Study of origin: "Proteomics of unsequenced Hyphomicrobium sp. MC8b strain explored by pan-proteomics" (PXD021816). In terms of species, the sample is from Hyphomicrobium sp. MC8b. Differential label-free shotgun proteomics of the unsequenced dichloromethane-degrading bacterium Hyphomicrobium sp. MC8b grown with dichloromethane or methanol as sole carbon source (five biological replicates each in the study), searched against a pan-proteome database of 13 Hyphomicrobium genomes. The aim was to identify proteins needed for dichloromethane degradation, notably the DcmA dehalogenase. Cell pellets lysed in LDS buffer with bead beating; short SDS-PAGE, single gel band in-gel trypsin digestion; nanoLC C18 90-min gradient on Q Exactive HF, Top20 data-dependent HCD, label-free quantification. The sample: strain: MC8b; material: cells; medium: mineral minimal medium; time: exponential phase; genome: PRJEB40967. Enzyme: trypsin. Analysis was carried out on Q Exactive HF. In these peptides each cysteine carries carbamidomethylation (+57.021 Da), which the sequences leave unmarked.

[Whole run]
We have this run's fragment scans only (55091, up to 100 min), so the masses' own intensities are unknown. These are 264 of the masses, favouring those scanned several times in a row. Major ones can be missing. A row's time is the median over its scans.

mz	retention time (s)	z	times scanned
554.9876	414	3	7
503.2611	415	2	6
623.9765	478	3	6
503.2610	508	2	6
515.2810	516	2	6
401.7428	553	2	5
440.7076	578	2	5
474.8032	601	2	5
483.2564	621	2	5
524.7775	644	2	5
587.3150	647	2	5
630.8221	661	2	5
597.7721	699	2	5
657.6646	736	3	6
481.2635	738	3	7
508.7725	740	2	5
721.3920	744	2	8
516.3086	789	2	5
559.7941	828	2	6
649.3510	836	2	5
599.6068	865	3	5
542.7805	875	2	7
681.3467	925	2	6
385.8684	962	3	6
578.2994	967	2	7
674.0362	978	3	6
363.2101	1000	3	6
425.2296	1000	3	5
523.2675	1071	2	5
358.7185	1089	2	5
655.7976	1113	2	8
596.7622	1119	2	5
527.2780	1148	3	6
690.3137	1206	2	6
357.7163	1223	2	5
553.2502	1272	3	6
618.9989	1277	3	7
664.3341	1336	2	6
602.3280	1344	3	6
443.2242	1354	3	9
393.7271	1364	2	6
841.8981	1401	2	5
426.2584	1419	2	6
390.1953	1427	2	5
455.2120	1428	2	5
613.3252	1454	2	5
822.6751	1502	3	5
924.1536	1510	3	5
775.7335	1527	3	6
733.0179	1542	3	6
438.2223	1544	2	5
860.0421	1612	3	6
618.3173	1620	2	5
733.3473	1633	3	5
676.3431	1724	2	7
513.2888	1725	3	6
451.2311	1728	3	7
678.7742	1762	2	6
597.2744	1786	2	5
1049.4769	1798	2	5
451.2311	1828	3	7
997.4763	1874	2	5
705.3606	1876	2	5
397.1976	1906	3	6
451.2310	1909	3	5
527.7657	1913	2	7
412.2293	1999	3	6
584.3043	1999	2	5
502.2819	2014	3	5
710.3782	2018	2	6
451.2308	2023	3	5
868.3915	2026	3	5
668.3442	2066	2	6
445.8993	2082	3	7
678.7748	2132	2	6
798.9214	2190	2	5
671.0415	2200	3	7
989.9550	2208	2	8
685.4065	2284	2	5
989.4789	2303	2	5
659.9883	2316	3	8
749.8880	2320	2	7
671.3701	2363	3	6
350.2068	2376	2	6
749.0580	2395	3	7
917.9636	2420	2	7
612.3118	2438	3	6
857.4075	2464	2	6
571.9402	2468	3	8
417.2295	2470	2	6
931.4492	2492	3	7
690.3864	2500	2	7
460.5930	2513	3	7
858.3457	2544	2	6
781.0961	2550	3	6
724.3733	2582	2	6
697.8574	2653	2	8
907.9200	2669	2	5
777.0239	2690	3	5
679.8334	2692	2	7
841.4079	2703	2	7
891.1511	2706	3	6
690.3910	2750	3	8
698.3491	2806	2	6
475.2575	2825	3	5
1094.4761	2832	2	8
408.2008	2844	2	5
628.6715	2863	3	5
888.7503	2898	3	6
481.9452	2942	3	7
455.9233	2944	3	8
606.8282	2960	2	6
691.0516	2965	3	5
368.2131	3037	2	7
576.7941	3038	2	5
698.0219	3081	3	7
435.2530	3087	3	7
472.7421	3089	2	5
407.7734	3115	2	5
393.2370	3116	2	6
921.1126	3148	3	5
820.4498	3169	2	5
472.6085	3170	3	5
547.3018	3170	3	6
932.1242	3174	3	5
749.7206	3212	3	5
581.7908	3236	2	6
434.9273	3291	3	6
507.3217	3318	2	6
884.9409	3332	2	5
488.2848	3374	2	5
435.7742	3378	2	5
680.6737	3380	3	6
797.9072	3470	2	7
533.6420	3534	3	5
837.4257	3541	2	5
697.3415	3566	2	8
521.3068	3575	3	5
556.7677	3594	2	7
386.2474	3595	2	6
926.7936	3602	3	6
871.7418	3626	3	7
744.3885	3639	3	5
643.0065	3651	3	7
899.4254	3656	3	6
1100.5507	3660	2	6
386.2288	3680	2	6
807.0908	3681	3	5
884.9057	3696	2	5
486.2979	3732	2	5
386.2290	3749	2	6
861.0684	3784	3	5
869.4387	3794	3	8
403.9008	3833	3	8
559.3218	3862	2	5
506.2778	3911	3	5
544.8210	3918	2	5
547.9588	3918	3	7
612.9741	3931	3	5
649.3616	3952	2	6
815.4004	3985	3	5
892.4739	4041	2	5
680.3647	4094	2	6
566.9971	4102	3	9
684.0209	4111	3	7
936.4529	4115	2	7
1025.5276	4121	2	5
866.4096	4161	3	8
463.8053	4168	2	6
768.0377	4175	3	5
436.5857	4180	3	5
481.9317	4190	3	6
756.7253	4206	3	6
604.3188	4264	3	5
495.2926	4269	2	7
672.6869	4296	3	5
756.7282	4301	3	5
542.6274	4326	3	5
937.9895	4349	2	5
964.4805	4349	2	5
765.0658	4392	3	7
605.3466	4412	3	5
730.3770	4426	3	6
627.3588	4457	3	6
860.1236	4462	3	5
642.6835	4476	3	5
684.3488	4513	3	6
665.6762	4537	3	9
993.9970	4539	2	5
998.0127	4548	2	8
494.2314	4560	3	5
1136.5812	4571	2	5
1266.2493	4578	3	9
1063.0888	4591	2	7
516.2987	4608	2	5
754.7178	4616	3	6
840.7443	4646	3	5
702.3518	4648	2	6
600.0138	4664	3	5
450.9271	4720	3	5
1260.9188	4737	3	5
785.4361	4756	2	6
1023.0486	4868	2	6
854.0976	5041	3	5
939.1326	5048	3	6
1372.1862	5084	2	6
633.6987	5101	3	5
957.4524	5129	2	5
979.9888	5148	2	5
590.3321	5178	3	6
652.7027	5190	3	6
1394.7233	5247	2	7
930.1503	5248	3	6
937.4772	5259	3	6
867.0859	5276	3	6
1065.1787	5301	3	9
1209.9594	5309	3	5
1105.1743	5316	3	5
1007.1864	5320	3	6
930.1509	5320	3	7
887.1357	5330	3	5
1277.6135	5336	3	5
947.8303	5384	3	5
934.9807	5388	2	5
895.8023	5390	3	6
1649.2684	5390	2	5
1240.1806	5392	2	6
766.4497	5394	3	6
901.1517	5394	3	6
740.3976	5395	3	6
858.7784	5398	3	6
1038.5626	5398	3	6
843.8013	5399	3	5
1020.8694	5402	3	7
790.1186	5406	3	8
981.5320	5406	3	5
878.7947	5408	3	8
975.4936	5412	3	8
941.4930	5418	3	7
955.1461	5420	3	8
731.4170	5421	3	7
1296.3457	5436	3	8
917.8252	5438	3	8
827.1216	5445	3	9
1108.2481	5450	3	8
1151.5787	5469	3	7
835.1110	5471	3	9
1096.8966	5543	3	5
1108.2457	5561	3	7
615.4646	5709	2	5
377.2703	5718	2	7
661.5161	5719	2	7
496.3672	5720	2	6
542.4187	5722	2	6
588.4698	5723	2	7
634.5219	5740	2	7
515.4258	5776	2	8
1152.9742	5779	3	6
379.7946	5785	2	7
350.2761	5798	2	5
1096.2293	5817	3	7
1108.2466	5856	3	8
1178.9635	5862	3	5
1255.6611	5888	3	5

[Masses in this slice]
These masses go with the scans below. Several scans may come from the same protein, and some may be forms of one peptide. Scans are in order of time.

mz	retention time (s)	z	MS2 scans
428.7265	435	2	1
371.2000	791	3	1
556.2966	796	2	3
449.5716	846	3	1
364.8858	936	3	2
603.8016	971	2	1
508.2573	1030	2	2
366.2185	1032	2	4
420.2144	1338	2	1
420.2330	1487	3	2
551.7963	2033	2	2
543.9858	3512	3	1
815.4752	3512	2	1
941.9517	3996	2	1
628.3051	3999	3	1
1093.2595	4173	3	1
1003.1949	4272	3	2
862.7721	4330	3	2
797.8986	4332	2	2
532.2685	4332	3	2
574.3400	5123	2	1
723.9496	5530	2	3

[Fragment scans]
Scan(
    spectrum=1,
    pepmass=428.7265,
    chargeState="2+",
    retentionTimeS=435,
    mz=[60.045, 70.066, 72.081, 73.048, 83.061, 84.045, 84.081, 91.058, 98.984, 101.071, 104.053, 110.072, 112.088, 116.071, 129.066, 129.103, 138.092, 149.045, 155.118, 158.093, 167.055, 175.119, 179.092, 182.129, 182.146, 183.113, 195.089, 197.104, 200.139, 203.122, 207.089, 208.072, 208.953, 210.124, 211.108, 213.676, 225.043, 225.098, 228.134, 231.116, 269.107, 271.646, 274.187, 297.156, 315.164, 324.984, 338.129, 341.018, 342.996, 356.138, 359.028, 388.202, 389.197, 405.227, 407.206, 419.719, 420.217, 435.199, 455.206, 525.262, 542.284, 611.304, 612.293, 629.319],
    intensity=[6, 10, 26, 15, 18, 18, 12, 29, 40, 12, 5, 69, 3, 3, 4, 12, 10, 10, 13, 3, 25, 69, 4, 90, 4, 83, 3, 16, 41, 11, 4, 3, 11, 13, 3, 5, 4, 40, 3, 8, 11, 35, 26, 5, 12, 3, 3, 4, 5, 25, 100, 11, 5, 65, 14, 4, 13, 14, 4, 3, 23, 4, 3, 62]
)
Peak labels:
m/z 175.119: y1 +R
m/z 274.187: y2 +V
m/z 405.227: y3 +M
m/z 542.284: y4 +H
m/z 271.646: y4++
m/z 629.319: y5 +S
m/z 228.134: b2 +QV
m/z 315.164: b3 +S
m/z 158.093: y1-NH3
m/z 388.202: y3-NH3
m/z 525.262: y4-NH3
m/z 611.304: y5-H2O
m/z 612.293: y5-NH3
m/z 210.124: b2-H2O
m/z 211.108: b2-NH3
m/z 297.156: b3-H2O
m/z 435.199: b4-NH3
m/z 101.071: a1
m/z 200.139: a2
m/z 419.719: precursor-H2O++
m/z 420.217: precursor-NH3++
m/z 197.104: internal SH-CO
m/z 203.122: internal MV-CO
m/z 207.089: internal SH-H2O
m/z 225.098: internal SH
m/z 231.116: internal MV
m/z 269.107: internal HM
m/z 338.129: internal SHM-H2O
m/z 356.138: internal SHM
m/z 455.206: internal VSHM
m/z 60.045: imm(S)
m/z 72.081: imm(V)
m/z 84.045: imm(Q-NH3)
m/z 104.053: imm(M)
m/z 110.072: imm(H)
m/z 112.088: imm(R-NH3)
Plausible peptides:
1) QVSHMVR: 99%
Protein: Cobaltochelatase subunit CobS (HYPDE_39008, N0BGB3, Hyphomicrobium denitrificans)

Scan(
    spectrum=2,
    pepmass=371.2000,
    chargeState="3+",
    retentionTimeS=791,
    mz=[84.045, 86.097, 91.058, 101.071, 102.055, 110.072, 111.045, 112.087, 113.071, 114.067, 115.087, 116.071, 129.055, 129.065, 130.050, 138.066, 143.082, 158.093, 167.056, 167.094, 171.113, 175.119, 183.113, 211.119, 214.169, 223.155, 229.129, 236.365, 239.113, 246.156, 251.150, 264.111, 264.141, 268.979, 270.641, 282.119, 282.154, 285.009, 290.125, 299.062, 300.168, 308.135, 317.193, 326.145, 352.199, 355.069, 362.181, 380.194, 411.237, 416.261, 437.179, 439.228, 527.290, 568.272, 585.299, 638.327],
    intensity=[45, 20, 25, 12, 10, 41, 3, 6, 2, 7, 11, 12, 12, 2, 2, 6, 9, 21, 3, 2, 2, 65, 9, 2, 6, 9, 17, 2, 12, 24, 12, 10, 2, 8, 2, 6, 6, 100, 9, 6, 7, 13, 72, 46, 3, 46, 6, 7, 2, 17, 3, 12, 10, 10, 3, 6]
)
Peak labels:
m/z 175.119: y1 +R
m/z 246.156: y2 +A
m/z 317.193: y3 +A
m/z 416.261: y4 +V
m/z 326.145: b3 +STH
m/z 439.228: b4 +I
m/z 568.272: b5 +E
m/z 158.093: y1-NH3
m/z 229.129: y2-NH3
m/z 300.168: y3-NH3
m/z 527.290: y5-NH3
m/z 308.135: b3-H2O
m/z 411.237: a4
m/z 115.087: internal AA-CO
m/z 143.082: internal AA
m/z 171.113: internal VA
m/z 211.119: internal TH-CO
m/z 223.155: internal HI-CO
m/z 239.113: internal TH
m/z 251.150: internal HI
m/z 352.199: internal THI
m/z 362.181: internal HIE-H2O
m/z 380.194: internal HIE
m/z 84.045: imm(E-H2O)
m/z 86.097: imm(L/I)
m/z 101.071: imm(Q)
m/z 102.055: imm(E)
m/z 110.072: imm(H)
m/z 112.087: imm(R-NH3)
Plausible peptides:
1) STHIEQVAAR: 99%
Protein: Cobaltochelatase subunit CobS (HYPDE_39008, N0BGB3, Hyphomicrobium denitrificans)

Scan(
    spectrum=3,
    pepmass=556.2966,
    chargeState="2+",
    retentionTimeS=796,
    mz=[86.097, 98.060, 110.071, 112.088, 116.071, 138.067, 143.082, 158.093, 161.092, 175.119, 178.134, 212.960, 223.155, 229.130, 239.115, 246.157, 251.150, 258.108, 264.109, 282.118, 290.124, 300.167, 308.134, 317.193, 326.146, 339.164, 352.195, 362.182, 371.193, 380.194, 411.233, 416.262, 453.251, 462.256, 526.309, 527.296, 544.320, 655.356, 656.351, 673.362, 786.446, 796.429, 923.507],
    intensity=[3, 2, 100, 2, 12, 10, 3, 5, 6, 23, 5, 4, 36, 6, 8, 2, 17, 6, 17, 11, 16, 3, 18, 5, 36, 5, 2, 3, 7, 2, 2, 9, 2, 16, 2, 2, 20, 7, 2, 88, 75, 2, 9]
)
Same neutral mass as scan 2, in a different charge state and at about the same time. Shared peaks include scan 2's b3, y1, y2, y3 and y4.
Peak labels:
m/z 175.119: y1 +R
m/z 246.157: y2 +A
m/z 317.193: y3 +A
m/z 416.262: y4 +V
m/z 544.320: y5 +Q
m/z 673.362: y6 +E
m/z 786.446: y7 +I
m/z 923.507: y8 +H
m/z 462.256: y8++
m/z 326.146: b3 +STH
m/z 158.093: y1-NH3
m/z 229.130: y2-NH3
m/z 300.167: y3-NH3
m/z 527.296: y5-NH3
m/z 655.356: y6-H2O
m/z 453.251: y8-H2O++
m/z 308.134: b3-H2O
m/z 161.092: a2
m/z 143.082: internal AA
m/z 223.155: internal HI-CO
m/z 239.115: internal TH
m/z 251.150: internal HI
m/z 258.108: internal EQ
m/z 352.195: internal THI
m/z 362.182: internal HIE-H2O
m/z 371.193: internal IEQ
m/z 380.194: internal HIE
m/z 86.097: imm(L/I)
m/z 110.071: imm(H)
m/z 112.088: imm(R-NH3)
Plausible peptides:
1) STHIEQVAAR: 99%
Protein: Cobaltochelatase subunit CobS (HYPDE_39008, N0BGB3, Hyphomicrobium denitrificans)

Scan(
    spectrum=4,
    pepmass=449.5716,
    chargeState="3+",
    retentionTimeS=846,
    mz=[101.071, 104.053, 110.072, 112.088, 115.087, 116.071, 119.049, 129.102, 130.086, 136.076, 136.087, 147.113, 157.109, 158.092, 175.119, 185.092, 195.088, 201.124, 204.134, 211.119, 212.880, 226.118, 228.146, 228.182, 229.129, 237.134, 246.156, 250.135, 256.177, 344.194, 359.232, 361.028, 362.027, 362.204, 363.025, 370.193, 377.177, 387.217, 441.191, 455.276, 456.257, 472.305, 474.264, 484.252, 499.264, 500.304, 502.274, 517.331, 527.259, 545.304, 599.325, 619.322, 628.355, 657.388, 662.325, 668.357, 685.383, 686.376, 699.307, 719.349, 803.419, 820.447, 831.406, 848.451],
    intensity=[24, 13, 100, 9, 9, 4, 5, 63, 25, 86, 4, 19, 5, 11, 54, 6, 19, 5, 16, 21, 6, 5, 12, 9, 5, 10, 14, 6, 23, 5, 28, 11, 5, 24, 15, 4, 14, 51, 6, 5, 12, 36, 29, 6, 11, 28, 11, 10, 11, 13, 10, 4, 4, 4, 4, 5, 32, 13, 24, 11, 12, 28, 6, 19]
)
Peak labels:
m/z 147.113: y1 +K
m/z 204.134: y2 +G
m/z 362.204: y4 +GT
m/z 499.264: y5 +H
m/z 250.135: y5++
m/z 662.325: y6 +Y
m/z 719.349: y7 +G
m/z 256.177: b2 +RV
m/z 387.217: b3 +M
m/z 500.304: b4 +I
m/z 628.355: b5 +Q
m/z 685.383: b6 +G
m/z 848.451: b7 +Y
m/z 129.102: y1-H2O
m/z 130.086: y1-NH3
m/z 344.194: y4-H2O
m/z 370.193: b3-NH3
m/z 668.357: b6-NH3
m/z 484.252: b8-H2O++
m/z 228.182: a2
m/z 472.305: a4
m/z 657.388: a6
m/z 820.447: a7
m/z 195.088: internal HG
m/z 101.071: imm(Q)
m/z 104.053: imm(M)
m/z 110.072: imm(H)
m/z 112.088: imm(R-NH3)
m/z 136.076: imm(Y)
Plausible peptides:
1) RVMIQGYHGTGK: 99%
Protein: Cobaltochelatase subunit CobS (HYPDE_39008, N0BGB3, Hyphomicrobium denitrificans)

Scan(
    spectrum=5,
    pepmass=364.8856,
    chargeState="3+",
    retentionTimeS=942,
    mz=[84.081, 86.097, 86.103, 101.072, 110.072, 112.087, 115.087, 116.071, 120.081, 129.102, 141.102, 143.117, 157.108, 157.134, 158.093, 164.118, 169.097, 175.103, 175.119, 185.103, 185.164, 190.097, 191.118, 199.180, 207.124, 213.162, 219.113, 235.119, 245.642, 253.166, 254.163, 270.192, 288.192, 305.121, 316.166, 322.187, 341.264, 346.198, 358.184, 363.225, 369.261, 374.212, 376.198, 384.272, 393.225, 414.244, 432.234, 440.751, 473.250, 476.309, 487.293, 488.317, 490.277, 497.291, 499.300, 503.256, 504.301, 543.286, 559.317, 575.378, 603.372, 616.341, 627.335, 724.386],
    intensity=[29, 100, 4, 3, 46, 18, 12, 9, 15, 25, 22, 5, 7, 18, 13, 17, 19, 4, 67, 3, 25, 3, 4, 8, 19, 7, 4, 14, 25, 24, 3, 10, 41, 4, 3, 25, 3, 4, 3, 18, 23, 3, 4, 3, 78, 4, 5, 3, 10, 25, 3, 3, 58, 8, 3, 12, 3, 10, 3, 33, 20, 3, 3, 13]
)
Peak labels:
m/z 175.119: y1 +R
m/z 322.187: y2 +F
m/z 393.225: y3 +A
m/z 490.277: y4 +P
m/z 245.642: y4++
m/z 627.335: y5 +H
m/z 724.386: y6 +P
m/z 440.751: y7++ +R
m/z 497.291: y8++ +I
m/z 213.162: b2 +VI
m/z 369.261: b3 +R
m/z 603.372: b5 +PH
m/z 157.108: y1-H2O
m/z 158.093: y1-NH3
m/z 376.198: y3-NH3
m/z 473.250: y4-NH3
m/z 432.234: y7-NH3++
m/z 185.164: a2
m/z 341.264: a3
m/z 575.378: a5
m/z 141.102: internal PA-CO
m/z 169.097: internal PA
m/z 191.118: internal AF-CO
m/z 207.124: internal PH-CO
m/z 219.113: internal AF
m/z 235.119: internal PH
m/z 254.163: internal RP
m/z 270.192: internal IR
m/z 316.166: internal PAF
m/z 504.301: internal IRPH
m/z 86.097: imm(L/I)
m/z 110.072: imm(H)
m/z 112.087: imm(R-NH3)
m/z 120.081: imm(F)
Plausible peptides:
1) VIRPHPAFR: 99%
Protein: Cobaltochelatase subunit CobS (HYPDE_39008, N0BGB3, Hyphomicrobium denitrificans)

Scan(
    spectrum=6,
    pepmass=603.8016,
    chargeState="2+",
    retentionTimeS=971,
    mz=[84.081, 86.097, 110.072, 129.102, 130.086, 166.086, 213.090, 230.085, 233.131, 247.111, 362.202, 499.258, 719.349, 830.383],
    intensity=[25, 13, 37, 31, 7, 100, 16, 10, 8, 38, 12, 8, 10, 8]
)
Compared with scan 4, the neutral mass is about 140.10 Da lighter. The peaks in common include that scan's y4, y5 and y7. Moved by the same mass: scan 4's b3 to 247.111 (b2 here).
Peak labels:
m/z 362.202: y4
m/z 499.258: y5 +H
m/z 719.349: y7 +GY
m/z 247.111: b2 +VM[+15.9949]
m/z 129.102: y1-H2O
m/z 130.086: y1-NH3
m/z 830.383: y8-NH3
m/z 84.081: imm(K-NH3)
m/z 86.097: imm(L/I)
m/z 110.072: imm(H)
Plausible peptides:
1) VM[+15.9949]IQGYHGTGK: 90%
Protein: Cobaltochelatase subunit CobS (HYPDE_39008, N0BGB3, Hyphomicrobium denitrificans)

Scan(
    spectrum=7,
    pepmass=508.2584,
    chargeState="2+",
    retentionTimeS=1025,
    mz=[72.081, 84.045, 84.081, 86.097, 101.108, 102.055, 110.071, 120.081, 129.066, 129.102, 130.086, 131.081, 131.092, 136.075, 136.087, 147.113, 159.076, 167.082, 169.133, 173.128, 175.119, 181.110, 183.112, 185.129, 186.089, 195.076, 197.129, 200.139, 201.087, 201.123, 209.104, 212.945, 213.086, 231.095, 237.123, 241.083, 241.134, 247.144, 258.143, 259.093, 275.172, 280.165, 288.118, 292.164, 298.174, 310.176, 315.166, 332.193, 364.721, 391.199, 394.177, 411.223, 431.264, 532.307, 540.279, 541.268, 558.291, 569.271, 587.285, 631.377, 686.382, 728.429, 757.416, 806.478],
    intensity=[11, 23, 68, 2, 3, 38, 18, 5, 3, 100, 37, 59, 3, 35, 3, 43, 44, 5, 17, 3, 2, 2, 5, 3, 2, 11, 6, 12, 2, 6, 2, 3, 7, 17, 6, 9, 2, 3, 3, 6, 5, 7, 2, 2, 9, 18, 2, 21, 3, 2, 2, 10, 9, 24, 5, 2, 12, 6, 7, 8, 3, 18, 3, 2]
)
Peak labels:
m/z 147.113: y1 +K
m/z 310.176: y2 +Y
m/z 411.223: y3 +T
m/z 558.291: y4 +F
m/z 686.382: y5 +K
m/z 757.416: y6 +A
m/z 259.093: b2 +EE
m/z 129.102: y1-H2O
m/z 130.086: y1-NH3
m/z 292.164: y2-H2O
m/z 540.279: y4-H2O
m/z 541.268: y4-NH3
m/z 241.083: b2-H2O
m/z 587.285: b5-H2O
m/z 102.055: a1
m/z 231.095: a2
m/z 84.045: imm(E-H2O)
m/z 84.081: imm(K-NH3)
m/z 101.108: imm(K)
m/z 120.081: imm(F)
m/z 136.075: imm(Y)
Plausible peptides:
1) EEAKFTYK: 99%

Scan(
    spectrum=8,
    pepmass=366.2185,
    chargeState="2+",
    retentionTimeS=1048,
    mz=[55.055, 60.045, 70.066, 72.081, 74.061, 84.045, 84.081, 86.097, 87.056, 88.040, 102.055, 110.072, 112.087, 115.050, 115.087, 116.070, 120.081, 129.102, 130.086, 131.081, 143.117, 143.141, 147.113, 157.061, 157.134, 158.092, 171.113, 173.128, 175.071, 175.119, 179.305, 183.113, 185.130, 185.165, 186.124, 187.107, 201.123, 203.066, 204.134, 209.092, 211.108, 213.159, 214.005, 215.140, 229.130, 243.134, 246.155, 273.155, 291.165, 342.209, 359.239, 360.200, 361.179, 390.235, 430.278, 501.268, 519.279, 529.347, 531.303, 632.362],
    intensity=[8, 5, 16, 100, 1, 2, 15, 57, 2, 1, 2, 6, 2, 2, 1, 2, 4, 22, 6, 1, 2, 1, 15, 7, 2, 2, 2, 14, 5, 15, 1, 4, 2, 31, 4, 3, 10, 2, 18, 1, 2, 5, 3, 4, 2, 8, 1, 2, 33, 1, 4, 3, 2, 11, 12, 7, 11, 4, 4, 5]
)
Peak labels:
m/z 147.113: y1 +K
m/z 204.134: y2 +G
m/z 291.165: y3 +S
m/z 390.235: y4 +V
m/z 519.279: y5 +E
m/z 632.362: y6 +L
m/z 213.159: b2 +VL
m/z 129.102: y1-H2O
m/z 130.086: y1-NH3
m/z 186.124: y2-H2O
m/z 187.107: y2-NH3
m/z 273.155: y3-H2O
m/z 501.268: y5-H2O
m/z 185.165: a2
m/z 215.140: internal LE-CO
m/z 243.134: internal LE
m/z 60.045: imm(S)
m/z 72.081: imm(V)
m/z 84.045: imm(E-H2O)
m/z 84.081: imm(K-NH3)
m/z 86.097: imm(L/I)
m/z 102.055: imm(E)
Plausible peptides:
1) VLEVSGK: 99%
Protein: Cobaltochelatase subunit CobS (HYPDE_39008, N0BGB3, Hyphomicrobium denitrificans)

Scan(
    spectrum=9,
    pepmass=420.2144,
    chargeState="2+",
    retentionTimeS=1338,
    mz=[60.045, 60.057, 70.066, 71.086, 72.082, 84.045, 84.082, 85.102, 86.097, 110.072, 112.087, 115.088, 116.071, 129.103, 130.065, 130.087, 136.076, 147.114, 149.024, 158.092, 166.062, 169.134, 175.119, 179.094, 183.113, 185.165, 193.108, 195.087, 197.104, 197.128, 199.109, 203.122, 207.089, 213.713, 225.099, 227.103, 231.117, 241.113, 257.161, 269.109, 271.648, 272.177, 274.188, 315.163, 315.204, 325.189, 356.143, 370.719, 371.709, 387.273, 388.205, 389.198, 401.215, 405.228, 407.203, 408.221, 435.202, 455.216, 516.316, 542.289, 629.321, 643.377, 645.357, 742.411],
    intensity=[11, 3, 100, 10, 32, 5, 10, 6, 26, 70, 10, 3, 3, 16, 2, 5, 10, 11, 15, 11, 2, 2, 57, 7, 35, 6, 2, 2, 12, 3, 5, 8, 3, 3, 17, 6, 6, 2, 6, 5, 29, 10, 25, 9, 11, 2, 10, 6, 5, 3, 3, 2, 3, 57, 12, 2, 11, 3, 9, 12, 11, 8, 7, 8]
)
Compared with scan 1, the neutral mass is about 17.02 Da lighter. Shared peaks include scan 1's y1, y2, y3, y4, y4++ and y5.
Peak labels:
m/z 175.119: y1 +R
m/z 274.188: y2 +V
m/z 405.228: y3 +M
m/z 542.289: y4 +H
m/z 271.648: y4++
m/z 629.321: y5 +S
m/z 315.163: y5++
m/z 435.202: b4
m/z 158.092: y1-NH3
m/z 257.161: y2-NH3
m/z 388.205: y3-NH3
m/z 84.045: a1
m/z 183.113: a2
m/z 407.203: a4
m/z 197.104: internal SH-CO
m/z 203.122: internal MV-CO
m/z 207.089: internal SH-H2O
m/z 225.099: internal SH
m/z 231.117: internal MV
m/z 241.113: internal HM-CO
m/z 269.109: internal HM
m/z 60.045: imm(S)
m/z 72.082: imm(V)
m/z 110.072: imm(H)
m/z 112.087: imm(R-NH3)
Plausible peptides:
1) [-17.0265]-QVSHMVR: 99%
Protein: Cobaltochelatase subunit CobS (HYPDE_39008, N0BGB3, Hyphomicrobium denitrificans)

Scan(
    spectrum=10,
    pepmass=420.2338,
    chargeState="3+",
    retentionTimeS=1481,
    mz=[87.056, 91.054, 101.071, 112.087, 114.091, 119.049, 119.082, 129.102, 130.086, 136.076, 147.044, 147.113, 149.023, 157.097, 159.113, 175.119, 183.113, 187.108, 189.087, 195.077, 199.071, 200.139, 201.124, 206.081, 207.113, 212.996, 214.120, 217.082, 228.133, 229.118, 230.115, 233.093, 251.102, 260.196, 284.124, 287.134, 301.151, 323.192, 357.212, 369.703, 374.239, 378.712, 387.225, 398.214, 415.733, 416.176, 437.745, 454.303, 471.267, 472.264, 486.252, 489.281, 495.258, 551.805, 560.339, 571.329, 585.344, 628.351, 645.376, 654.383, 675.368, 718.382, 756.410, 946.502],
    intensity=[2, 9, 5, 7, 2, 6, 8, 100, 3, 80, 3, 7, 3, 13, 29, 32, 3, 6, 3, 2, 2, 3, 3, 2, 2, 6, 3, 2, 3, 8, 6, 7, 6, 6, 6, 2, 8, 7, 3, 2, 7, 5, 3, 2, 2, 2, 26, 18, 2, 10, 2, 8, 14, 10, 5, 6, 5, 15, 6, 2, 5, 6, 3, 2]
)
Peak labels:
m/z 175.119: y1 +R
m/z 489.281: y4 +SAR
m/z 645.376: y6 +GV
m/z 323.192: y6++
m/z 387.225: y7++ +Q
m/z 437.745: y8++ +T
m/z 495.258: y9++ +D
m/z 551.805: y10++ +L
m/z 157.097: b2 +GV
m/z 486.252: b5 +LDT
m/z 472.264: y4-NH3
m/z 571.329: y5-NH3
m/z 628.351: y6-NH3
m/z 756.410: y7-NH3
m/z 378.712: y7-NH3++
m/z 129.102: a2
m/z 159.113: internal VS-CO
m/z 187.108: internal VS
m/z 189.087: internal DT-CO
m/z 199.071: internal DT-H2O
m/z 201.124: internal LD-CO
m/z 217.082: internal DT
m/z 229.118: internal LD
m/z 230.115: internal TQ
m/z 287.134: internal TQG
m/z 101.071: imm(Q)
m/z 112.087: imm(R-NH3)
Plausible peptides:
1) GVLDTQGVSARR: 99%
Protein: Small ribosomal subunit protein uS12 (rpsL, A0A1I7NCY6, Hyphomicrobium facile)

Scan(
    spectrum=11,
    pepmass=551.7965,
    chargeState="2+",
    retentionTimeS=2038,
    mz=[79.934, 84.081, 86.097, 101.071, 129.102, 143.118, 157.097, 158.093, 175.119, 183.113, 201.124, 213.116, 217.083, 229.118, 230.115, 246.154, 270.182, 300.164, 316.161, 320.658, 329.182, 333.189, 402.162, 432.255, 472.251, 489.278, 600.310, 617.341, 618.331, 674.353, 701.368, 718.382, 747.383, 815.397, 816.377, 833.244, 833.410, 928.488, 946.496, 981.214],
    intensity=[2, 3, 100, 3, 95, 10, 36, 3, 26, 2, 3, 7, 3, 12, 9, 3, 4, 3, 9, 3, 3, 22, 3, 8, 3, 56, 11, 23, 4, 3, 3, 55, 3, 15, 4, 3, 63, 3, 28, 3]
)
Compared with scan 10, this peptide measures about 156.10 Da lighter. Recurring here: scan 10's b2 and y1. Moved by the same mass: scan 10's y4 to 333.189 (y3 here), y6 to 489.278 (y5 here).
Peak labels:
m/z 175.119: y1 +R
m/z 246.154: y2 +A
m/z 333.189: y3 +S
m/z 432.255: y4 +V
m/z 489.278: y5 +G
m/z 617.341: y6 +Q
m/z 718.382: y7 +T
m/z 833.410: y8 +D
m/z 946.496: y9 +L
m/z 157.097: b2 +GV
m/z 270.182: b3 +L
m/z 158.093: y1-NH3
m/z 316.161: y3-NH3
m/z 472.251: y5-NH3
m/z 600.310: y6-NH3
m/z 300.164: y6-H2O++
m/z 815.397: y8-H2O
m/z 816.377: y8-NH3
m/z 129.102: a2
m/z 201.124: internal LD-CO
m/z 217.083: internal DT
m/z 229.118: internal LD
m/z 230.115: internal TQ
m/z 402.162: internal DTQG
m/z 86.097: imm(L/I)
m/z 101.071: imm(Q)
Plausible peptides:
1) GVLDTQGVSAR: 99%
Protein: Small ribosomal subunit protein uS12 (rpsL, A0A1I7NCY6, Hyphomicrobium facile)

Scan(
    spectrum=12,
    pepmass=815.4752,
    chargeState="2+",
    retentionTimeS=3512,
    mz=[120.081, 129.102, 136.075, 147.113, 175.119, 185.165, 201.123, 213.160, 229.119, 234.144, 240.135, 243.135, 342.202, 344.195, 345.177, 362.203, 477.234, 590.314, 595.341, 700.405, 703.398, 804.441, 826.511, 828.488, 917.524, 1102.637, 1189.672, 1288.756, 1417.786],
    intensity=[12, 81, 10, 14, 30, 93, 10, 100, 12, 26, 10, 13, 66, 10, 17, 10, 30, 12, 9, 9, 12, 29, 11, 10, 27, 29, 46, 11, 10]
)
Against scan 8, the neutral mass is about 898.51 Da heavier. The peaks in common include scan 8's b2 and y1. Moved by the same mass: scan 8's y2 to 1102.637 (y10 here), y3 to 1189.672 (y11 here), y4 to 1288.756 (y12 here), y5 to 1417.786 (y13 here).
Peak labels:
m/z 147.113: y1 +K
m/z 234.144: y2 +S
m/z 362.203: y3 +Q
m/z 477.234: y4 +D
m/z 590.314: y5 +L
m/z 703.398: y6 +L
m/z 804.441: y7 +T
m/z 917.524: y8 +L
m/z 1102.637: y10 +GK
m/z 1189.672: y11 +S
m/z 595.341: y11++
m/z 1288.756: y12 +V
m/z 1417.786: y13 +E
m/z 213.160: b2 +VL
m/z 342.202: b3 +E
m/z 826.511: b8
m/z 129.102: y1-H2O
m/z 344.195: y3-H2O
m/z 345.177: y3-NH3
m/z 700.405: y13-H2O++
m/z 185.165: a2
m/z 201.123: internal EV-CO
m/z 229.119: internal EV
m/z 243.135: internal LE
Plausible peptides:
1) VLEVSGKLTLLDQSK: 99%
Protein: Cobaltochelatase subunit CobS (HYPDE_39008, N0BGB3, Hyphomicrobium denitrificans)

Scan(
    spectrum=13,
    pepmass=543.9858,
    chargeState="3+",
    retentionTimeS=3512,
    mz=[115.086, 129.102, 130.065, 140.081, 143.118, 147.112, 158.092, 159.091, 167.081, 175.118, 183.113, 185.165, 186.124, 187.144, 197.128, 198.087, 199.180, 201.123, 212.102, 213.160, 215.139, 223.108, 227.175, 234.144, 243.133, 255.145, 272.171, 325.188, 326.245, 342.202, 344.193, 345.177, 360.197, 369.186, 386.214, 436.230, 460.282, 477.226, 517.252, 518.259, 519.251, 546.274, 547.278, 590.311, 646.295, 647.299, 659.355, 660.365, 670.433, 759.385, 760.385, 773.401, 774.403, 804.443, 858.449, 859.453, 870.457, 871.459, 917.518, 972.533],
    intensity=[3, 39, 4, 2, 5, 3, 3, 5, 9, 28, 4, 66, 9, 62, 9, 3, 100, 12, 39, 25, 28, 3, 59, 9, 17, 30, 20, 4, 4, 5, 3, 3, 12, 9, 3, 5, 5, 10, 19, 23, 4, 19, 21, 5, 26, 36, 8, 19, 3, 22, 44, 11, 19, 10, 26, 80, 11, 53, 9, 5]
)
Same neutral mass as scan 12, in a different charge state and at about the same time. The peaks in common include scan 12's b2, b3, y1, y2, y4, y5, y7 and y8.
Peak labels:
m/z 147.112: y1 +K
m/z 234.144: y2 +S
m/z 477.226: y4 +DQ
m/z 590.311: y5 +L
m/z 804.443: y7 +TL
m/z 917.518: y8 +L
m/z 213.160: b2 +VL
m/z 342.202: b3 +E
m/z 129.102: y1-H2O
m/z 344.193: y3-H2O
m/z 345.177: y3-NH3
m/z 185.165: a2
Plausible peptides:
1) VLEVSGKLTLLDQSK: 90%
Protein: Cobaltochelatase subunit CobS (HYPDE_39008, N0BGB3, Hyphomicrobium denitrificans)

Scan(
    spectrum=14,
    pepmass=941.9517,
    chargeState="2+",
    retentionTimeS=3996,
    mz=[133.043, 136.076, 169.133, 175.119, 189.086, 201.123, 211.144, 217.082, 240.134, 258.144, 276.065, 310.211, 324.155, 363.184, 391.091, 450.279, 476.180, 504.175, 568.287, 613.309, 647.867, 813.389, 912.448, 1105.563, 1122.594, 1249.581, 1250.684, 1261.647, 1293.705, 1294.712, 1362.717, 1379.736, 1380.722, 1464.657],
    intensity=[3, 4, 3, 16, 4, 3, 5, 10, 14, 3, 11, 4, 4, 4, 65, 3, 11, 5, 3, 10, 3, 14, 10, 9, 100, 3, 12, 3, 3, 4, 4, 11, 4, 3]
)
Peak labels:
m/z 175.119: y1 +R
m/z 613.309: y4 +FYQ
m/z 813.389: y6 +AE
m/z 1122.594: y9 +PLV
m/z 1250.684: y10 +K
m/z 1379.736: y11 +E
m/z 276.065: b2 +CD
m/z 391.091: b3 +D
m/z 504.175: b4 +L
m/z 1105.563: y9-NH3
m/z 133.043: a1
m/z 476.180: a4
m/z 211.144: internal PL
m/z 240.134: internal EK-H2O
m/z 258.144: internal EK
m/z 310.211: internal PLV
m/z 136.076: imm(Y)
Plausible peptides:
1) CDDLEKPLVAEFYQR: 99%
Protein: Cobaltochelatase subunit CobS (HYPDE_39008, N0BGB3, Hyphomicrobium denitrificans)

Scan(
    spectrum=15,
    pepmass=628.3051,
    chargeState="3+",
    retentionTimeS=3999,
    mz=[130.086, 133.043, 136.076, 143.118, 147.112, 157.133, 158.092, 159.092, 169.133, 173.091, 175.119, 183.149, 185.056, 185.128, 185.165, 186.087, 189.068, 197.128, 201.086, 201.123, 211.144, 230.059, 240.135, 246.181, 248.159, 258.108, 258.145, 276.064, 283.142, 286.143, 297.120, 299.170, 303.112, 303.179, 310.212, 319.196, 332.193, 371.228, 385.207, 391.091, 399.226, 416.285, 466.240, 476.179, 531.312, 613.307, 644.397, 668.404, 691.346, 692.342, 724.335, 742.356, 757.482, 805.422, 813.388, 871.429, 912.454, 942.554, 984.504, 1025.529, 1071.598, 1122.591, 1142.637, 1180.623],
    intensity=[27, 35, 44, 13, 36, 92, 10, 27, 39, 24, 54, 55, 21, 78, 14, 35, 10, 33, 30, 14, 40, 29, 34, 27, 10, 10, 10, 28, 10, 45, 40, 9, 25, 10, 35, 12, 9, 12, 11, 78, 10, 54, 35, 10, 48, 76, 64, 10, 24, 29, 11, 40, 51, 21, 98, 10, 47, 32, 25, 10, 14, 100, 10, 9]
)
The same neutral mass as scan 14, at another charge and at about the same time. The peaks in common include scan 14's b2, b3, y1, y4, y6 and y9.
Peak labels:
m/z 175.119: y1 +R
m/z 303.179: y2 +Q
m/z 466.240: y3 +Y
m/z 613.307: y4 +F
m/z 742.356: y5 +E
m/z 813.388: y6 +A
m/z 912.454: y7 +V
m/z 1122.591: y9 +PL
m/z 276.064: b2 +CD
m/z 391.091: b3 +D
m/z 158.092: y1-NH3
m/z 724.335: y5-H2O
m/z 133.043: a1
m/z 310.212: internal PLV
m/z 371.228: internal LEK
m/z 136.076: imm(Y)
Plausible peptides:
1) CDDLEKPLVAEFYQR: 99%
Protein: Cobaltochelatase subunit CobS (HYPDE_39008, N0BGB3, Hyphomicrobium denitrificans)
Likely co-fragmented peptide: LAEGQIIDGLVK/2 at m/z 628.37, with y1 147.112, b2 185.128, y2 246.181, y4 416.285, y5 531.312, y6 644.397, y7 757.482, y9 942.554, y10 1071.598, y11 1142.637

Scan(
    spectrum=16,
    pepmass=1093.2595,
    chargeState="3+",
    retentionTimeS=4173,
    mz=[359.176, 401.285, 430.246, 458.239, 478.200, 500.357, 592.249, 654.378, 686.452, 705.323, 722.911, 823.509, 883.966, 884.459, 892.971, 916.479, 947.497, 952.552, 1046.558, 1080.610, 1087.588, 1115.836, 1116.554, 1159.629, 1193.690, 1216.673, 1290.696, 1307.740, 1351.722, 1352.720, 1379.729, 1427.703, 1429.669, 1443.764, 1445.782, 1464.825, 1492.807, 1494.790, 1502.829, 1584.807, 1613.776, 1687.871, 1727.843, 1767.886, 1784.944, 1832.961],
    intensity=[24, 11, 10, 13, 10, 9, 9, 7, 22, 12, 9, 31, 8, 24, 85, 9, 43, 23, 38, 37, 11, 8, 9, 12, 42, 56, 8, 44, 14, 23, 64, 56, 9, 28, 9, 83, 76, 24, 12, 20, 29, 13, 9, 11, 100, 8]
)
Peak labels:
m/z 401.285: y3 +LIR
m/z 500.357: y4 +V
m/z 686.452: y6 +SV
m/z 823.509: y7 +H
m/z 952.552: y8 +E
m/z 1080.610: y9 +Q
m/z 1193.690: y10 +L
m/z 1307.740: y11 +N
m/z 654.378: y11++
m/z 722.911: y12++ +H
m/z 1687.871: y15 +GEG
m/z 1784.944: y16 +P
m/z 892.971: y16++
m/z 947.497: b8
m/z 1046.558: b9 +V
m/z 1159.629: b10 +I
m/z 1216.673: b11 +G
m/z 1379.729: b12 +Y
m/z 1492.807: b13 +I
m/z 1832.961: b17
m/z 1290.696: y11-NH3
m/z 1767.886: y16-NH3
m/z 883.966: y16-H2O++
m/z 884.459: y16-NH3++
m/z 1464.825: a13
m/z 478.200: internal PGEGH
m/z 592.249: internal PGEGHN
Plausible peptides:
1) IRLTNGYEVIGYIPGEGHNLQEHSVVLIR with an M+1 precursor: 99%
Protein: Small ribosomal subunit protein uS12 (rpsL, A0A1I7NCY6, Hyphomicrobium facile)

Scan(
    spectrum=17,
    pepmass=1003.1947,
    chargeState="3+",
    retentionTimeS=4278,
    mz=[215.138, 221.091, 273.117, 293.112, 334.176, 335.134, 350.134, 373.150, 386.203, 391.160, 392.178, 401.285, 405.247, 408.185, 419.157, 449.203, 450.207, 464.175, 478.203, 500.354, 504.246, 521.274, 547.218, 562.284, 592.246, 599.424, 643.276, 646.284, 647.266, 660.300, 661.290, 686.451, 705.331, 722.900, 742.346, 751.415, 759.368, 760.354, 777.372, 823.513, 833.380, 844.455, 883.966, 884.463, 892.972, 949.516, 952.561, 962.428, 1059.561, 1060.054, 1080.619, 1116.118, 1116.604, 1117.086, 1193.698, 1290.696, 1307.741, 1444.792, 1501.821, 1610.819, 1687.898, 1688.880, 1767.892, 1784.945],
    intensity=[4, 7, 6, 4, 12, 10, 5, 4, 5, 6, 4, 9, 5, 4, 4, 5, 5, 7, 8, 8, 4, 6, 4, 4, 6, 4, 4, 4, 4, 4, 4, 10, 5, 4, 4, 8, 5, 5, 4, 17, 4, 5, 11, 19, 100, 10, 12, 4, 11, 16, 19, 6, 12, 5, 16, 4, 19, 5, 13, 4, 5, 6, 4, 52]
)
Peak labels:
m/z 401.285: y3 +LIR
m/z 500.354: y4 +V
m/z 599.424: y5 +V
m/z 686.451: y6 +S
m/z 823.513: y7 +H
m/z 952.561: y8 +E
m/z 1080.619: y9 +Q
m/z 1193.698: y10 +L
m/z 1307.741: y11 +N
m/z 1444.792: y12 +H
m/z 722.900: y12++
m/z 1501.821: y13 +G
m/z 751.415: y13++
m/z 1687.898: y15 +GE
m/z 844.455: y15++
m/z 1784.945: y16 +P
m/z 892.972: y16++
m/z 949.516: y17++ +I
m/z 1059.561: y19++ +GY
m/z 215.138: b2 +LT
m/z 386.203: b4 +NG
m/z 777.372: b7 +YEV
m/z 1290.696: y11-NH3
m/z 1767.892: y16-NH3
m/z 883.966: y16-H2O++
m/z 884.463: y16-NH3++
m/z 660.300: b6-H2O
m/z 661.290: b6-NH3
m/z 759.368: b7-H2O
m/z 760.354: b7-NH3
m/z 221.091: internal GY
m/z 273.117: internal TNG
m/z 293.112: internal YE
m/z 334.176: internal IGY
m/z 335.134: internal NGY
m/z 350.134: internal GYE
m/z 449.203: internal GYEV
m/z 464.175: internal NGYE
m/z 478.203: internal PGEGH
m/z 592.246: internal PGEGHN
m/z 1060.054: y19++ isotope
Plausible peptides:
1) LTNGYEVIGYIPGEGHNLQEHSVVLIR: 99%
Protein: Small ribosomal subunit protein uS12 (rpsL, A0A1I7NCY6, Hyphomicrobium facile)

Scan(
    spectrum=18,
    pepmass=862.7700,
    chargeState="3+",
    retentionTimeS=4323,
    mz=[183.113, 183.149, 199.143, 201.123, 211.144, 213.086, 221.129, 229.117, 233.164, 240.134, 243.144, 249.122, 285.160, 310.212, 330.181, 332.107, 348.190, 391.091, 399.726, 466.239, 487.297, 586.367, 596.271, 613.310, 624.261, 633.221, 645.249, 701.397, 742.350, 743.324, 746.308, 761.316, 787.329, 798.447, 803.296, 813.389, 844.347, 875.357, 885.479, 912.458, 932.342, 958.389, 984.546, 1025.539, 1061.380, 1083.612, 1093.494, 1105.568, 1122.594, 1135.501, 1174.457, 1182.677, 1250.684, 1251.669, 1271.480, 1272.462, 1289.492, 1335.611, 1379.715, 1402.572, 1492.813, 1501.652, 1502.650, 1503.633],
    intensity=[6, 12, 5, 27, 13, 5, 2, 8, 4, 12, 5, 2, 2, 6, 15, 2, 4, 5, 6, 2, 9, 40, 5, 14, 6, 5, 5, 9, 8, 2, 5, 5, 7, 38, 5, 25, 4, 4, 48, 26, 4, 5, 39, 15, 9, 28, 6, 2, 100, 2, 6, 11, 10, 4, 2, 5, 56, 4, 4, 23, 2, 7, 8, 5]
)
Peak labels:
m/z 466.239: y3 +YQR
m/z 613.310: y4 +F
m/z 742.350: y5 +E
m/z 813.389: y6 +A
m/z 912.458: y7 +V
m/z 1025.539: y8 +L
m/z 1122.594: y9 +P
m/z 1250.684: y10 +K
m/z 1379.715: y11 +E
m/z 1492.813: y12 +L
m/z 201.123: b2 +VT
m/z 348.190: b3 +F
m/z 1093.494: b9
m/z 1335.611: b11 +LE
m/z 1105.568: y9-NH3
m/z 183.113: b2-H2O
m/z 330.181: b3-H2O
m/z 310.212: internal PLV
m/z 391.091: internal CDD
Plausible peptides:
1) VTFLNKCDDLEKPLVAEFYQR with an M+1 precursor: 85%
2) VTFLN[+0.9840]KCDDLEKPLVAEFYQR: 5%
Protein: Cobaltochelatase subunit CobS (HYPDE_39008, N0BGB3, Hyphomicrobium denitrificans)

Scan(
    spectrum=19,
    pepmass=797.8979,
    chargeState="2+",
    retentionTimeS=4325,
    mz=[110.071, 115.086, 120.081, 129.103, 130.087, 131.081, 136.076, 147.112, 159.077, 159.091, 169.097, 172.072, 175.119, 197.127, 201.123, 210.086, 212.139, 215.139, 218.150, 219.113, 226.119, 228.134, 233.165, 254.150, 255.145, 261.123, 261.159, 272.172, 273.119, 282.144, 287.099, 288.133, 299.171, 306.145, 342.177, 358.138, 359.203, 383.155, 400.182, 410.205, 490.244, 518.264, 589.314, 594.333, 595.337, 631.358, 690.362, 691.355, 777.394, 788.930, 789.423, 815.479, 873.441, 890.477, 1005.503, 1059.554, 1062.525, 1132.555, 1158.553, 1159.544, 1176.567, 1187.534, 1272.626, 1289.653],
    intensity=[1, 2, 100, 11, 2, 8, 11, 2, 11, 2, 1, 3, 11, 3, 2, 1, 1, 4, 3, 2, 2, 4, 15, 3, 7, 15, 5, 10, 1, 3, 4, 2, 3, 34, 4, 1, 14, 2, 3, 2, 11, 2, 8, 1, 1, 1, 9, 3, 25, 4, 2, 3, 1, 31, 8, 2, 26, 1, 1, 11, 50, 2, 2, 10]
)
Peak labels:
m/z 175.119: y1 +R
m/z 272.172: y2 +P
m/z 359.203: y3 +S
m/z 490.244: y4 +M
m/z 589.314: y5 +V
m/z 690.362: y6 +T
m/z 777.394: y7 +S
m/z 890.477: y8 +L
m/z 1005.503: y9 +D
m/z 1062.525: y10 +G
m/z 1176.567: y11 +N
m/z 1289.653: y12 +I
m/z 159.077: b2 +SA
m/z 306.145: b3 +F
m/z 255.145: y2-NH3
m/z 342.177: y3-NH3
m/z 1158.553: y11-H2O
m/z 1159.544: y11-NH3
m/z 1272.626: y12-NH3
m/z 288.133: b3-H2O
m/z 131.081: a2
m/z 172.072: internal NG
m/z 201.123: internal LS
m/z 219.113: internal AF
m/z 228.134: internal IN
m/z 233.165: internal FI-CO
m/z 261.159: internal FI
m/z 287.099: internal NGD
m/z 400.182: internal INGD
m/z 120.081: imm(F)
Plausible peptides:
1) SAFINGDLSTVMSPR: 99%
Protein: Cobaltochelatase subunit CobS (HYPDE_39008, N0BGB3, Hyphomicrobium denitrificans)

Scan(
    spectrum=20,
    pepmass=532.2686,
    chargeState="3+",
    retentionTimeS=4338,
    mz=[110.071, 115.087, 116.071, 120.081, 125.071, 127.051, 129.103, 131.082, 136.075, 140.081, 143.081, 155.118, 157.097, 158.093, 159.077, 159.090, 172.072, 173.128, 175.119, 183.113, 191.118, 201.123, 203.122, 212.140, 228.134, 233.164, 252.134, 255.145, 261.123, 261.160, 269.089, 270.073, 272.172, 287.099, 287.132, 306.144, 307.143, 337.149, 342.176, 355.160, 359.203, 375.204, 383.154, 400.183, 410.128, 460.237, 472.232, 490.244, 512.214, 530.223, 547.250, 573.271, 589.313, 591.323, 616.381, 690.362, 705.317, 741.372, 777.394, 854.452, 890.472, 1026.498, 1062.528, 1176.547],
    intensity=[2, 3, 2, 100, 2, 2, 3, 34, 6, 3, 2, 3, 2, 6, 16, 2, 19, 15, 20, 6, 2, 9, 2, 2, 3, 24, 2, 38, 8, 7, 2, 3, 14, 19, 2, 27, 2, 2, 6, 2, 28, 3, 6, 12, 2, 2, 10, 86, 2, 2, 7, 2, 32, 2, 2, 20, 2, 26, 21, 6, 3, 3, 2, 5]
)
The same neutral mass as scan 19, in a different charge state and at about the same time. Shared peaks include scan 19's y2, y3, y4, y5, y6, y7, y8 and y10.
Peak labels:
m/z 175.119: y1 +R
m/z 272.172: y2 +P
m/z 359.203: y3 +S
m/z 490.244: y4 +M
m/z 589.313: y5 +V
m/z 690.362: y6 +T
m/z 777.394: y7 +S
m/z 890.472: y8 +L
m/z 1062.528: y10 +GD
m/z 159.077: b2 +SA
m/z 306.144: b3 +F
m/z 705.317: b7
m/z 158.093: y1-NH3
m/z 255.145: y2-NH3
m/z 342.176: y3-NH3
m/z 472.232: y4-H2O
m/z 573.271: b6-NH3
m/z 131.082: a2
m/z 172.072: internal NG
m/z 173.128: internal LS-CO
m/z 183.113: internal LS-H2O
m/z 201.123: internal LS
m/z 228.134: internal IN
m/z 233.164: internal FI-CO
m/z 261.160: internal FI
m/z 287.099: internal NGD
m/z 375.204: internal FIN
m/z 400.183: internal INGD
m/z 120.081: imm(F)
Plausible peptides:
1) SAFINGDLSTVMSPR: 99%
Protein: Cobaltochelatase subunit CobS (HYPDE_39008, N0BGB3, Hyphomicrobium denitrificans)

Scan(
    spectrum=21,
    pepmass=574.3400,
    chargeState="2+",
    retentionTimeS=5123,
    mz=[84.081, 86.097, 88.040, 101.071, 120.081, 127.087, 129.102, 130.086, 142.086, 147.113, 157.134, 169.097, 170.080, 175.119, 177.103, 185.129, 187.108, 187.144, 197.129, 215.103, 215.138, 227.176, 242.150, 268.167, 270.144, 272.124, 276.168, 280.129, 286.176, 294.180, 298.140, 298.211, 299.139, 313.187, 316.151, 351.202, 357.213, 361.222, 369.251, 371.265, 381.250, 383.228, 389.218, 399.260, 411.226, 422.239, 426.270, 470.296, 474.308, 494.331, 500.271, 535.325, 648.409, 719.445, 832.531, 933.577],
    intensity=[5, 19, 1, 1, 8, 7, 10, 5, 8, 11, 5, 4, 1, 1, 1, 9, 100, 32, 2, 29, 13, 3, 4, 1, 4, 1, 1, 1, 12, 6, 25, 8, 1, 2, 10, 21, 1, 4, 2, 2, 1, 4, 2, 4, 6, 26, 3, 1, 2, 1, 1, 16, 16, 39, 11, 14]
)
Peak labels:
m/z 147.113: y1 +K
m/z 294.180: y2 +F
m/z 351.202: y3 +G
m/z 422.239: y4 +A
m/z 535.325: y5 +L
m/z 268.167: y5++
m/z 648.409: y6 +I
m/z 719.445: y7 +A
m/z 832.531: y8 +L
m/z 933.577: y9 +T
m/z 215.103: b2 +DV
m/z 316.151: b3 +T
m/z 500.271: b5 +LA
m/z 129.102: y1-H2O
m/z 130.086: y1-NH3
m/z 298.140: b3-H2O
m/z 411.226: b4-H2O
m/z 88.040: a1
m/z 187.108: a2
m/z 157.134: internal LA-CO
m/z 185.129: internal LA
m/z 187.144: internal TL-CO
m/z 197.129: internal TL-H2O
m/z 215.138: internal TL
m/z 227.176: internal IL
m/z 242.150: internal LAG
m/z 286.176: internal TLA
m/z 298.211: internal LAI
m/z 369.251: internal AILA
m/z 389.218: internal LAGF
m/z 399.260: internal TLAI
m/z 84.081: imm(K-NH3)
m/z 86.097: imm(L/I)
m/z 120.081: imm(F)
Plausible peptides:
1) DVTLAILAGFK: 99%
Protein: Cobaltochelatase subunit CobS (HYPDE_39008, N0BGB3, Hyphomicrobium denitrificans)

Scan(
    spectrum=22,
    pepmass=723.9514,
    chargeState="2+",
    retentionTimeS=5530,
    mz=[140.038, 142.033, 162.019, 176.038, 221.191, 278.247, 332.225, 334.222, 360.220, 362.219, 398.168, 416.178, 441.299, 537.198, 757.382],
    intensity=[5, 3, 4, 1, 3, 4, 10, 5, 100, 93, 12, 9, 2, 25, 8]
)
Peak labels: no assignments
Plausible peptides: unassigned

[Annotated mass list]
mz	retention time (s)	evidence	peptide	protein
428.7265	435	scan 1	QVSHMVR	Cobaltochelatase subunit CobS (N0BGB3)
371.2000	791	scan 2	STHIEQVAAR	Cobaltochelatase subunit CobS (N0BGB3)
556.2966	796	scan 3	STHIEQVAAR	Cobaltochelatase subunit CobS (N0BGB3)
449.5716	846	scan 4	RVMIQGYHGTGK	Cobaltochelatase subunit CobS (N0BGB3)
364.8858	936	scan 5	VIRPHPAFR	Cobaltochelatase subunit CobS (N0BGB3)
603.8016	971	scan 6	VM[+15.9949]IQGYHGTGK	Cobaltochelatase subunit CobS (N0BGB3)
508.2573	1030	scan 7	EEAKFTYK	-
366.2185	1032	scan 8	VLEVSGK	Cobaltochelatase subunit CobS (N0BGB3)
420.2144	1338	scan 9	[-17.0265]-QVSHMVR	Cobaltochelatase subunit CobS (N0BGB3)
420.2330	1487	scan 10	GVLDTQGVSARR	rpsL
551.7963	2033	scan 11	GVLDTQGVSAR	rpsL
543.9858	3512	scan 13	VLEVSGKLTLLDQSK	Cobaltochelatase subunit CobS (N0BGB3)
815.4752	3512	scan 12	VLEVSGKLTLLDQSK	Cobaltochelatase subunit CobS (N0BGB3)
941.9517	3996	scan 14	CDDLEKPLVAEFYQR	Cobaltochelatase subunit CobS (N0BGB3)
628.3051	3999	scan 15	CDDLEKPLVAEFYQR	Cobaltochelatase subunit CobS (N0BGB3)
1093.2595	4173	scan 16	IRLTNGYEVIGYIPGEGHNLQEHSVVLIR with an M+1 precursor	rpsL
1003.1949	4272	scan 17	LTNGYEVIGYIPGEGHNLQEHSVVLIR	rpsL
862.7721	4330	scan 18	VTFLNKCDDLEKPLVAEFYQR with an M+1 precursor	Cobaltochelatase subunit CobS (N0BGB3)
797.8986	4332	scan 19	SAFINGDLSTVMSPR	Cobaltochelatase subunit CobS (N0BGB3)
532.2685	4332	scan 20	SAFINGDLSTVMSPR	Cobaltochelatase subunit CobS (N0BGB3)
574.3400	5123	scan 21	DVTLAILAGFK	Cobaltochelatase subunit CobS (N0BGB3)
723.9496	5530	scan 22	unassigned	-

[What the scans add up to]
- Scans 1, 2, 3, 4, 5, 6, 8, 9, 12, 13, 14, 15, 18, 19, 20 and 21: 11 peptides of Cobaltochelatase subunit CobS (HYPDE_39008, N0BGB3, Hyphomicrobium denitrificans). These scans cover residues 57-67, 71-92, 162-185, 250-256, 263-277 and 298-318 of its 334 residues.
- Scans 10, 11, 16 and 17: 4 peptides of Small ribosomal subunit protein uS12 (rpsL, A0A1I7NCY6, Hyphomicrobium facile). These scans cover residues 55-83 and 100-111 of its 123 residues.